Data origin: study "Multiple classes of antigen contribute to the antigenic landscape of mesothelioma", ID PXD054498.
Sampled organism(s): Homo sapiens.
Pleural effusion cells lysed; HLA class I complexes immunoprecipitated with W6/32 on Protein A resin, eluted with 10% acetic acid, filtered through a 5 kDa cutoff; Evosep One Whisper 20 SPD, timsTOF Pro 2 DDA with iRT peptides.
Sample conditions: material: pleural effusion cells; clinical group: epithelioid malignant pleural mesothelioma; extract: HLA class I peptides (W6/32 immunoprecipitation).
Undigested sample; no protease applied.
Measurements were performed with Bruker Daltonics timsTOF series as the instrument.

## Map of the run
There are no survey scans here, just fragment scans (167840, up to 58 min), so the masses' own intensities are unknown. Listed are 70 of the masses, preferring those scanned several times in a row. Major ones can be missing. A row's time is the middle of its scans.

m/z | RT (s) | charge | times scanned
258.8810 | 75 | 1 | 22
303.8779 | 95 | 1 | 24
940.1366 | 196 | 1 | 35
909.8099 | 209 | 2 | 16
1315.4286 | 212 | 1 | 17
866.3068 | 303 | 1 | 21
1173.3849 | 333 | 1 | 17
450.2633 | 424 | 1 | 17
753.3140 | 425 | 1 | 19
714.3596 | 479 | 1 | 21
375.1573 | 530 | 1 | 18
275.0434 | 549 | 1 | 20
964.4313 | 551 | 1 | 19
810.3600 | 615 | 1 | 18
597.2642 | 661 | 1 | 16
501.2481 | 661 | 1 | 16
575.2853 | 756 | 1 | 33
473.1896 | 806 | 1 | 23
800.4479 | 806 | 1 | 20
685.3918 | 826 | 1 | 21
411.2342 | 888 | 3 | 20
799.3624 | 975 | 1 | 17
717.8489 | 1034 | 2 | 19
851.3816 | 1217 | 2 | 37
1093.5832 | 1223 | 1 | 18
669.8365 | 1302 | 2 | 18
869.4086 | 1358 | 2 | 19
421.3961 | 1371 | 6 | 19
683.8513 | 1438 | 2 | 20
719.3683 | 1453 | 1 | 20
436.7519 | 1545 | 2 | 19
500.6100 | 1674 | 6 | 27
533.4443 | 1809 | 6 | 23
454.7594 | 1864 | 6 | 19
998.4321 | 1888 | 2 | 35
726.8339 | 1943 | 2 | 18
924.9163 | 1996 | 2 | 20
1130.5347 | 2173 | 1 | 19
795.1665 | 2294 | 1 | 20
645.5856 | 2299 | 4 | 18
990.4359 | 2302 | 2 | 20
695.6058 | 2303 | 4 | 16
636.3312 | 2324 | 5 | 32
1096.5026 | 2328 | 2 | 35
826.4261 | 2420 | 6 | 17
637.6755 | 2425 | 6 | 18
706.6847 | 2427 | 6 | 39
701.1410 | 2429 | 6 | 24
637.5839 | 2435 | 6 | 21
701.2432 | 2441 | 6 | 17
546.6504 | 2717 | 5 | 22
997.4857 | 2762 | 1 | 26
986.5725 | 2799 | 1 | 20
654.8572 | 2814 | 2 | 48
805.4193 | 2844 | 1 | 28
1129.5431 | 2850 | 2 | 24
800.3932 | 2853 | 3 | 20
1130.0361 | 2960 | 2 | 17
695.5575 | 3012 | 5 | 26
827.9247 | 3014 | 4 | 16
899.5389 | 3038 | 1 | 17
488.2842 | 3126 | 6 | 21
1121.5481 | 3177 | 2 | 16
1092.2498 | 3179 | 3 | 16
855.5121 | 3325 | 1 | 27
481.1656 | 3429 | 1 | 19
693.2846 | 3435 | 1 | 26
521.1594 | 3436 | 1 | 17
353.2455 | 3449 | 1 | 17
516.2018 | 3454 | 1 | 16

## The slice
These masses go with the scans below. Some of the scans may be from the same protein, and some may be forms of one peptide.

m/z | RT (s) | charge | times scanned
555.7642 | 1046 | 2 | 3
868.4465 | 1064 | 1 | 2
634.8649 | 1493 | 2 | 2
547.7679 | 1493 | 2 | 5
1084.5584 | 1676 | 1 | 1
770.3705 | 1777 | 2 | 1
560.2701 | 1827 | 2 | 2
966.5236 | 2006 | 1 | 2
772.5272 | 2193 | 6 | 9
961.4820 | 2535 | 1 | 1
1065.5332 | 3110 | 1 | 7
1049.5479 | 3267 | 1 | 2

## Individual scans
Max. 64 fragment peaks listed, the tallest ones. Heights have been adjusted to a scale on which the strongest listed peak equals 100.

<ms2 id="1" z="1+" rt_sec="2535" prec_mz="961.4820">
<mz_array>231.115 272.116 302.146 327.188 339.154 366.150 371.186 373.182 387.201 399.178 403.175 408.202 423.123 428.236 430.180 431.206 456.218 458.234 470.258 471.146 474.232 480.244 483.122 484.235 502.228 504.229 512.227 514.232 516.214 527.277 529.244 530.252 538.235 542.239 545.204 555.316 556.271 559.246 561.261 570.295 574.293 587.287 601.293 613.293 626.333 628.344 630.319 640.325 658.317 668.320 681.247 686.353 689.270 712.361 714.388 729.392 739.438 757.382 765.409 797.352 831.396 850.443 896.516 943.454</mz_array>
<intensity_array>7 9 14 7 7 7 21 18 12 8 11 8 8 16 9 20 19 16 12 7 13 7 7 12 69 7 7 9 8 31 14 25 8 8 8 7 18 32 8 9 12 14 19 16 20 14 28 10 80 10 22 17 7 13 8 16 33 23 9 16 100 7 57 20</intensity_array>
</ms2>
Sequence: MVAAEVGVW (probable)
Fragment matches: b2 = 231.115, b3 = 302.146, b4 = 373.182, b5 = 502.228, b6 = 601.293, b7 = 658.317, b8 = 757.382, a5 = 474.232, a7 = 630.319, a8 = 729.392, precursor-H2O = 943.454, int(AAE) = 272.116, int(VAAE) = 371.186

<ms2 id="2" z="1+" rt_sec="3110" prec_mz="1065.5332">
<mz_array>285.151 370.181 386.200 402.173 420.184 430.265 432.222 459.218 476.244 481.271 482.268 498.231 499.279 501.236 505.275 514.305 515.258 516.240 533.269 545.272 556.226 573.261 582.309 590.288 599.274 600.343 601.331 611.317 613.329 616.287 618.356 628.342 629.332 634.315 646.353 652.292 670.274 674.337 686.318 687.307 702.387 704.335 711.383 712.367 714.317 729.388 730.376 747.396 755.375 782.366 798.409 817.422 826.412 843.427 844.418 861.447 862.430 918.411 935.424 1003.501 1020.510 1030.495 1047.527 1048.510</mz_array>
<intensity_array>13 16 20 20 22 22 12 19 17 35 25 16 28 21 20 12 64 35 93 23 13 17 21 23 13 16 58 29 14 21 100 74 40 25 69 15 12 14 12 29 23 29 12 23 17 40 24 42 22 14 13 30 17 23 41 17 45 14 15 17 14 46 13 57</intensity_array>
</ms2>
Sequence: FTINGITNW (confident)
Fragment matches: y3 = 420.184, y5 = 590.288, y6 = 704.335, y7 = 817.422, b4 = 476.244, b5 = 533.269, b6 = 646.353, b7 = 747.396, b8 = 861.447, y3-H2O = 402.173, y5-NH3 = 573.261, y6-H2O = 686.318, y6-NH3 = 687.307, b4-NH3 = 459.218, b5-H2O = 515.258, b5-NH3 = 516.240, b6-H2O = 628.342, b6-NH3 = 629.332, b7-H2O = 729.388, b7-NH3 = 730.376, b8-H2O = 843.427, b8-NH3 = 844.418, a5 = 505.275, a6 = 618.356, precursor-H2O = 1047.527, precursor-NH3 = 1048.510, int(ING) = 285.151, int(TING) = 386.200

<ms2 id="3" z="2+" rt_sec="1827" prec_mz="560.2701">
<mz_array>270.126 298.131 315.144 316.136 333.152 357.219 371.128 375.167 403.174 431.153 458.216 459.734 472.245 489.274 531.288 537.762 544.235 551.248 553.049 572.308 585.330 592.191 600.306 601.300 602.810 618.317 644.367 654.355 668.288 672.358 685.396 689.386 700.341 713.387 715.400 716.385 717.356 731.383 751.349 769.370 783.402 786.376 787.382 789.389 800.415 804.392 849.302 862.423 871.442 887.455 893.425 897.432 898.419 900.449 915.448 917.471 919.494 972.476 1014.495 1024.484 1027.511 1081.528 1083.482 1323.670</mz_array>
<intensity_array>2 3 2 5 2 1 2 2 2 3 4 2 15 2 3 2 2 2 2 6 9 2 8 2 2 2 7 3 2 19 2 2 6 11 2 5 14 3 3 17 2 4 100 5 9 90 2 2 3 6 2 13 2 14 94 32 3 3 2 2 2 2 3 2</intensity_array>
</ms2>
Sequence: DSISRLDQW (confident)
Fragment matches: y2 = 333.152, y5 = 717.356, y6 = 804.392, y7 = 917.471, b4 = 403.174, b6 = 672.358, b7 = 787.382, b8 = 915.448, b8++ = 458.216, y2-H2O = 315.144, y3-NH3 = 431.153, y4-NH3 = 544.235, y5-NH3 = 700.341, y6-H2O = 786.376, y7-NH3 = 900.449, b3-H2O = 298.131, b6-H2O = 654.355, b7-H2O = 769.370, b8-H2O = 897.432, b8-NH3 = 898.419, a6 = 644.367, a8 = 887.455, int(ISR) = 357.219, int(SRLD) = 472.245

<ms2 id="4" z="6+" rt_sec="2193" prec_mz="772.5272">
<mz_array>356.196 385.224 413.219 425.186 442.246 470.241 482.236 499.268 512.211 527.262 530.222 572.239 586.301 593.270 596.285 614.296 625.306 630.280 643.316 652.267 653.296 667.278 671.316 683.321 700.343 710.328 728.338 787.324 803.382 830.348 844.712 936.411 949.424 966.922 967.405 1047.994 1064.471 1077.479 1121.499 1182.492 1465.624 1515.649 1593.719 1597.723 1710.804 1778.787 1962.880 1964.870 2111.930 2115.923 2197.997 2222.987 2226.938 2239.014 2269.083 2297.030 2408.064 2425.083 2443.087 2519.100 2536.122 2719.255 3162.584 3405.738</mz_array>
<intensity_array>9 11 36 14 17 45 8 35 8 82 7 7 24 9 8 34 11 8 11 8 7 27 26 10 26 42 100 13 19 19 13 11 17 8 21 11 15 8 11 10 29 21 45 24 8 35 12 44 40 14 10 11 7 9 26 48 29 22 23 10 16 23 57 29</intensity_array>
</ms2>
Sequence: unidentified

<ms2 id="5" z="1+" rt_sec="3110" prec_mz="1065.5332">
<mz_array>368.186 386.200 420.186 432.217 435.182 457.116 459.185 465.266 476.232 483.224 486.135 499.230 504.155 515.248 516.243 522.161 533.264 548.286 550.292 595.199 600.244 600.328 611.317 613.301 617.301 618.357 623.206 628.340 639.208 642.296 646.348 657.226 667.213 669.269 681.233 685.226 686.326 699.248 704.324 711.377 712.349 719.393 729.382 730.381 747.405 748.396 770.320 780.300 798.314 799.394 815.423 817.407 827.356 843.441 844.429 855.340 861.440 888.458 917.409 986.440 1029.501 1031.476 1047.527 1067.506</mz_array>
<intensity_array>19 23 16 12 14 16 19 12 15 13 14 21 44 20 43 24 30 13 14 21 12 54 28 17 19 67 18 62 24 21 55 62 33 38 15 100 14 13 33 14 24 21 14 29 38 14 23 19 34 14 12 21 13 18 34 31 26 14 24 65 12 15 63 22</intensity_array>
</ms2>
Same precursor as scan 2 and at about the same time. The peaks in common include scan 2's b4, b5, b6, b7, b8, y3, y6 and y7.
Sequence: FTINGITNW (confident)
Fragment matches: y3 = 420.186, y6 = 704.324, y7 = 817.407, b4 = 476.232, b5 = 533.264, b6 = 646.348, b7 = 747.405, b8 = 861.440, y6-H2O = 686.326, y7-H2O = 799.394, b5-H2O = 515.248, b5-NH3 = 516.243, b6-H2O = 628.340, b7-H2O = 729.382, b7-NH3 = 730.381, b8-H2O = 843.441, b8-NH3 = 844.429, a6 = 618.357, a7 = 719.393, precursor-H2O = 1047.527, int(TING) = 386.200, b7 iso1 = 748.396

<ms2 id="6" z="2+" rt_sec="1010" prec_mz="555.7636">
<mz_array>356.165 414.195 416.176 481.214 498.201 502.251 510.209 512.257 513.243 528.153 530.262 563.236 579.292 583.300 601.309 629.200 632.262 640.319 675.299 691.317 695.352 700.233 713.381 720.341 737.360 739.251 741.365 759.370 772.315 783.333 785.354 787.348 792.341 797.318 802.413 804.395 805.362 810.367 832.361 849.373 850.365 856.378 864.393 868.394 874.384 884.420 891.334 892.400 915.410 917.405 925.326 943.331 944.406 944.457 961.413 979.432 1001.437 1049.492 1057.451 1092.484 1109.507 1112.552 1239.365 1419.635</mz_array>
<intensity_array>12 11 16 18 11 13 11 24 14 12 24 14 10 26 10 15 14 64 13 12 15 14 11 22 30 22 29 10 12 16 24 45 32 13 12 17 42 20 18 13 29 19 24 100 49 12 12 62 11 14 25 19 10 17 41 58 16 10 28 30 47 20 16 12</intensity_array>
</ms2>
Sequence: EIMRAGM(ox)SSL (confident)
Fragment matches: y5 = 510.209, y7 = 737.360, y8 = 868.394, b4 = 530.262, b5 = 601.309, b7 = 805.362, b8 = 892.400, b9 = 979.432, y6-H2O = 563.236, y7-NH3 = 720.341, y8-CH4SO = 804.395, y8-H2O = 850.365, b3-H2O = 356.165, b4-H2O = 512.257, b4-NH3 = 513.243, b5-H2O = 583.300, b6-H2O = 640.319, b7-CH4SO = 741.365, b7-H2O = 787.348, b8-H2O = 874.384, b9-H2O = 961.413, b9-H2O++ = 481.214, a8 = 864.393

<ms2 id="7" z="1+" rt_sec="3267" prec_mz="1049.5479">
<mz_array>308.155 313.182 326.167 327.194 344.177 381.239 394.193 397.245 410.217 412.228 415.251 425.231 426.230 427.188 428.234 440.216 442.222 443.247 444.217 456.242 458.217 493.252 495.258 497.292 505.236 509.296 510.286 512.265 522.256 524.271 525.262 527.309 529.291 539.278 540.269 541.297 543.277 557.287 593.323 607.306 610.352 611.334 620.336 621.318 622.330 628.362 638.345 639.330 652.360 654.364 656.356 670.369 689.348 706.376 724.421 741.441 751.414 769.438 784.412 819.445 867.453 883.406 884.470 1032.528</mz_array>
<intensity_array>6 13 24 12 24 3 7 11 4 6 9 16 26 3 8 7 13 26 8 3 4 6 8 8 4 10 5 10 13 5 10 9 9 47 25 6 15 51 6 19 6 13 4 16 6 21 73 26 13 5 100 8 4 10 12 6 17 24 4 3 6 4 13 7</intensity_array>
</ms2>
Sequence: ETIVNVLDF (confident)
Fragment matches: y3 = 394.193, y4 = 493.252, y5 = 607.306, y6 = 706.376, y7 = 819.445, b3 = 344.177, b4 = 443.247, b5 = 557.287, b6 = 656.356, b7 = 769.438, b8 = 884.470, y6-NH3 = 689.348, b4-H2O = 425.231, b5-H2O = 539.278, b5-NH3 = 540.269, b6-H2O = 638.345, b6-NH3 = 639.330, b7-H2O = 751.414, b8-NH3 = 867.453, a4 = 415.251, a5 = 529.291, a6 = 628.362, a7 = 741.441, precursor-NH3 = 1032.528, int(VNV) = 313.182, int(IVN) = 327.194, int(NVLD) = 442.222

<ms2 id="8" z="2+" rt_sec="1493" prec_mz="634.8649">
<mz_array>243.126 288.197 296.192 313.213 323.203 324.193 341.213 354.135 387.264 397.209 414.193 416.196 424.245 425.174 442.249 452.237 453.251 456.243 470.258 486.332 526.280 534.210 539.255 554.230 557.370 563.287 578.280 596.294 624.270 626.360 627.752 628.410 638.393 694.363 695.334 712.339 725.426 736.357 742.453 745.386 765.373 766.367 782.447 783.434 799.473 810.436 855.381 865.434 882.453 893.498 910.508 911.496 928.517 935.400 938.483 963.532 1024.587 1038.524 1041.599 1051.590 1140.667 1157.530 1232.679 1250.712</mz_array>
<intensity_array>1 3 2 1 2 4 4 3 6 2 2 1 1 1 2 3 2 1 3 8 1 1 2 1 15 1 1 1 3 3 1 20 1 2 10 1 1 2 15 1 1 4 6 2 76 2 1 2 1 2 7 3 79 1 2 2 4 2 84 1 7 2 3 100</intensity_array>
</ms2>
Sequence: QVIEGNAAVVLR (confident)
Fragment matches: y2 = 288.197, y3 = 387.264, y4 = 486.332, y5 = 557.370, y6 = 628.410, y7 = 742.453, y8 = 799.473, y9 = 928.517, y10 = 1041.599, y11 = 1140.667, b3 = 341.213, b4 = 470.258, b7 = 712.339, b9 = 882.453, y7-NH3 = 725.426, y8-NH3 = 782.447, y9-H2O = 910.508, y9-NH3 = 911.496, y9-NH3++ = 456.243, y10-NH3 = 1024.587, b3-H2O = 323.203, b3-NH3 = 324.193, b4-H2O = 452.237, b7-H2O = 694.363, b7-NH3 = 695.334, b8-H2O = 765.373, b8-NH3 = 766.367, b9-NH3 = 865.434, b10-H2O = 963.532, a3 = 313.213, precursor-NH3++ = 626.360, int(IEGN) = 414.193

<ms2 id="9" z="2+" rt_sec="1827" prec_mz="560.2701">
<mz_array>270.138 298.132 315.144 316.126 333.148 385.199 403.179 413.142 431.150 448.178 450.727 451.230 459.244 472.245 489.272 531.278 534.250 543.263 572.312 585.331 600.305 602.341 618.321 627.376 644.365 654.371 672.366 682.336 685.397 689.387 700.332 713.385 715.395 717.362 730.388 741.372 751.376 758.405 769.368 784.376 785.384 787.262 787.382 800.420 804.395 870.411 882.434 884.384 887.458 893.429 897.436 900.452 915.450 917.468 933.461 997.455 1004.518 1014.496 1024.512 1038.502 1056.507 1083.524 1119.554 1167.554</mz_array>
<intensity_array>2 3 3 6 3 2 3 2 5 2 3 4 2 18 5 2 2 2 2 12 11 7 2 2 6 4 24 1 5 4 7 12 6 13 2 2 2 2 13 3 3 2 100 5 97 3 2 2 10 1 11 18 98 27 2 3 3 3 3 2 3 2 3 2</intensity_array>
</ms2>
Same precursor as scan 3 and at about the same time. Shared peaks include scan 3's b4, b6, b7, b8, y2, y5, y6 and y7.
Sequence: DSISRLDQW (confident)
Fragment matches: y2 = 333.148, y3 = 448.178, y5 = 717.362, y6 = 804.395, y7 = 917.468, y7++ = 459.244, y8 = 1004.518, b4 = 403.179, b6 = 672.366, b7 = 787.382, b8 = 915.450, y2-H2O = 315.144, y2-NH3 = 316.126, y3-NH3 = 431.150, y4-H2O = 543.263, y5-NH3 = 700.332, y7-NH3 = 900.452, y7-NH3++ = 450.727, b3-H2O = 298.132, b6-H2O = 654.371, b7-H2O = 769.368, b7-H2O++ = 385.199, b8-H2O = 897.436, a6 = 644.365, a8 = 887.458, int(SRLD) = 472.245

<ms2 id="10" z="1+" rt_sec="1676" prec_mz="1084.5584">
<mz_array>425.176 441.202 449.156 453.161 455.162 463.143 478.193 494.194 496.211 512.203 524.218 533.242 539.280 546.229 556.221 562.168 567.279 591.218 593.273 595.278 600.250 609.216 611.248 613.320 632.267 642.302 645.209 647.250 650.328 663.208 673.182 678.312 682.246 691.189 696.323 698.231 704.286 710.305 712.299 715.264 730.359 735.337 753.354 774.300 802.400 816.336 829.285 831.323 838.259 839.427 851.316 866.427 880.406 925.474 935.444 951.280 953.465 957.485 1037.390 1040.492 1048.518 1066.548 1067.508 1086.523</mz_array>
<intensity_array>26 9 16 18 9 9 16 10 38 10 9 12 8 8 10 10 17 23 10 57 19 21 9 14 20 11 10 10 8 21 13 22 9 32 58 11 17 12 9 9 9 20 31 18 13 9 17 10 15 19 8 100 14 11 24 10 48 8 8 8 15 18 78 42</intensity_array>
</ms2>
Sequence: AHESAVTGLSL (confident)
Fragment matches: b4 = 425.176, b5 = 496.211, b6 = 595.278, b7 = 696.323, b8 = 753.354, b9 = 866.427, b10 = 953.465, b5-H2O = 478.193, b7-H2O = 678.312, b8-H2O = 735.337, b10-H2O = 935.444, a6 = 567.279, a10 = 925.474, precursor-H2O = 1066.548, precursor-NH3 = 1067.508

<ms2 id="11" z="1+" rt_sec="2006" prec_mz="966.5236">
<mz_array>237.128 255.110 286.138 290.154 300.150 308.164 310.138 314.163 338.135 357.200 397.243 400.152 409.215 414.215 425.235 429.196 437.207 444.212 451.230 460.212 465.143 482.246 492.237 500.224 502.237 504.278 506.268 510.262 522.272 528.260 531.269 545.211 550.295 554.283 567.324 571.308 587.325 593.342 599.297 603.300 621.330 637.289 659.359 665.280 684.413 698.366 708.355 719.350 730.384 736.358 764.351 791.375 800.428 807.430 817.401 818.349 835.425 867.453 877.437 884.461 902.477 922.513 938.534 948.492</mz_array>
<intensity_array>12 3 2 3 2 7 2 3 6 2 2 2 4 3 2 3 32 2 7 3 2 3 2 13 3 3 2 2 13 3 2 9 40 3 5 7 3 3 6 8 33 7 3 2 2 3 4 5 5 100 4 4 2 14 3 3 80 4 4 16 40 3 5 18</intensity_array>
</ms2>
Sequence: VHAELADVL (confident)
Fragment matches: y6 = 659.359, y7 = 730.384, y8 = 867.453, b2 = 237.128, b3 = 308.164, b4 = 437.207, b5 = 550.295, b6 = 621.330, b7 = 736.358, b8 = 835.425, b8-H2O = 817.401, a4 = 409.215, a6 = 593.342, a7 = 708.355, a8 = 807.430, precursor-H2O = 948.492, int(ADV) = 286.138, int(LAD) = 300.150, int(AEL) = 314.163, int(ELAD) = 429.196, int(HAEL) = 451.230

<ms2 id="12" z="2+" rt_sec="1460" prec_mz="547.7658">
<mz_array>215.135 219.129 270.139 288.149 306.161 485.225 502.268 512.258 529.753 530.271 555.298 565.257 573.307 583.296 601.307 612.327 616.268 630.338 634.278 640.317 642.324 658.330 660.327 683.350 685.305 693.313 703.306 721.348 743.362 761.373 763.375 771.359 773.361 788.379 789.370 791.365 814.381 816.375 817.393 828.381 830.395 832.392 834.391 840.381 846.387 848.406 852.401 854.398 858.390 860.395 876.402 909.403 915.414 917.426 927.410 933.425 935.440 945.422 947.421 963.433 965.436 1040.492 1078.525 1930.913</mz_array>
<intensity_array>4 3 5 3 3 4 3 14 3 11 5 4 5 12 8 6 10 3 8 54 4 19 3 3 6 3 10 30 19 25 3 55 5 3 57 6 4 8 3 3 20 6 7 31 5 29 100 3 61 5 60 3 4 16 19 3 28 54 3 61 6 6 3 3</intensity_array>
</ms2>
Compared with scan 6, the neutral mass is about 16.00 Da lighter. Shared peaks include scan 6's b4 and b5. Moved by the same mass: scan 6's b7 to 789.370, b8 to 876.402, b9 to 963.433, y7 to 721.348, y8 to 852.401.
Sequence: EIMRAGMSSL (confident)
Fragment matches: y2 = 219.129, y3 = 306.161, y6 = 565.257, y7 = 721.348, y8 = 852.401, b4 = 530.271, b5 = 601.307, b6 = 658.330, b7 = 789.370, b8 = 876.402, b9 = 963.433, y3-H2O = 288.149, y8-H2O = 834.391, b4-H2O = 512.258, b5-H2O = 583.296, b6-H2O = 640.317, b7-H2O = 771.359, b8-H2O = 858.390, b9-H2O = 945.422, a2 = 215.135, a5 = 573.307, a6 = 630.338, a7 = 761.373, a8 = 848.406, a9 = 935.440

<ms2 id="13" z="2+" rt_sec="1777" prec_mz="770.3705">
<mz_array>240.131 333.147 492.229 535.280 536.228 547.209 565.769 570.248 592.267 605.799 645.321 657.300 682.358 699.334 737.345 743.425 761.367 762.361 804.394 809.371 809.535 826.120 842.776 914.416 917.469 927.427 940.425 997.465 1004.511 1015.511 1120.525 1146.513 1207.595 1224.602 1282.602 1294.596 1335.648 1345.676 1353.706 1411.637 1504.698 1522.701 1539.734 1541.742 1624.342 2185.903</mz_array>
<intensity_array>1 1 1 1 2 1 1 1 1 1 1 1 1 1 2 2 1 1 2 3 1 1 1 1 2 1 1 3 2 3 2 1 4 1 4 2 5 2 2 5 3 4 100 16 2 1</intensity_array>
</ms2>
Compared with scan 3, the neutral mass is about 420.20 Da heavier. Recurring here: scan 3's y2, y6 and y7. Moved by the same mass: scan 3's b7 to 1207.595 (b10 here), b8 to 1335.648 (b11 here).
Sequence: KEYDSISRLDQW (confident)
Fragment matches: y2 = 333.147, y6 = 804.394, y7 = 917.469, y8 = 1004.511, y10 = 1282.602, y11 = 1411.637, b4 = 536.228, b10 = 1207.595, b11 = 1335.648, y5-H2O = 699.334, b2-H2O = 240.131, precursor-H2O++ = 761.367, precursor = 1539.734

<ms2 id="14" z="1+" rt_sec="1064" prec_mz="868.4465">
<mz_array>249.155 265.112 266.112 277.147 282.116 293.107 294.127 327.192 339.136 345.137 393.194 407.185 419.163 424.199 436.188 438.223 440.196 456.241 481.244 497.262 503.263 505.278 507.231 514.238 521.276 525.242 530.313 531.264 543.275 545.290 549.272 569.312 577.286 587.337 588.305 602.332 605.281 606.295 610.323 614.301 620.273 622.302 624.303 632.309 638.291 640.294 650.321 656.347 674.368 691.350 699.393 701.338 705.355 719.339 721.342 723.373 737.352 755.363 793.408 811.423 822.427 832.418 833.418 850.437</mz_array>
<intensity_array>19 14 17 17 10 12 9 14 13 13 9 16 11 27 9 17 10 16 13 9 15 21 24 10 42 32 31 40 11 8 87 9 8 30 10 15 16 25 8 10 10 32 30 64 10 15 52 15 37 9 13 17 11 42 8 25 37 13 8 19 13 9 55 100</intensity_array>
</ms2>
Sequence: GHSGPITSI (confident)
Fragment matches: y5 = 530.313, y6 = 587.337, y7 = 674.368, y8 = 811.423, b3 = 282.116, b4 = 339.136, b5 = 436.188, b6 = 549.272, b7 = 650.321, b8 = 737.352, y7-H2O = 656.347, y8-H2O = 793.408, b6-H2O = 531.264, b7-H2O = 632.309, b8-H2O = 719.339, a6 = 521.276, precursor-H2O = 850.437

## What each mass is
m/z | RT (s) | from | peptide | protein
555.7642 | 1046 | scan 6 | EIMRAGM(ox)SSL | CCT6A (or a close relative)
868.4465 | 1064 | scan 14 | GHSGPITSI | PRPF19
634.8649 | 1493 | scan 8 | QVIEGNAAVVLR | NADK
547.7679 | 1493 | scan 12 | EIMRAGMSSL | CCT6A (or a close relative)
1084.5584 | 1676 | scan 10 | AHESAVTGLSL | PRPF19
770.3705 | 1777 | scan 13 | KEYDSISRLDQW | NAPA
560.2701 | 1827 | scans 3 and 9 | DSISRLDQW | NAPA (or a close relative)
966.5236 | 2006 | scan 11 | VHAELADVL | CCT6A (or a close relative)
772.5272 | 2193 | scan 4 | not assigned | -
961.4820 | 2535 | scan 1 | MVAAEVGVW | CCT6A
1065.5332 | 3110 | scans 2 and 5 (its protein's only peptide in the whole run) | FTINGITNW | RNASEH1 (rests on one peptide)
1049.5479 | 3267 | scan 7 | ETIVNVLDF | DIP2B (or a close relative)

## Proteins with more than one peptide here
- Scans 1, 6, 11 and 12: 3 peptides of T-complex protein 1 subunit zeta (CCT6A, P40227). These scans cover residues 160-168, 487-495 and 520-529 of its 531 residues. 2 of the peptides could also come from a close relative.
- Scans 3, 9 and 13: 2 peptides of Alpha-soluble NSF attachment protein (NAPA, P54920). These scans cover residues 264-275 of its 295 residues. 1 of the peptides could also come from a close relative.
- Scans 10 and 14: 2 peptides of Pre-mRNA-processing factor 19 (PRPF19, Q9UMS4). These scans cover residues 304-314 and 390-398 of its 504 residues.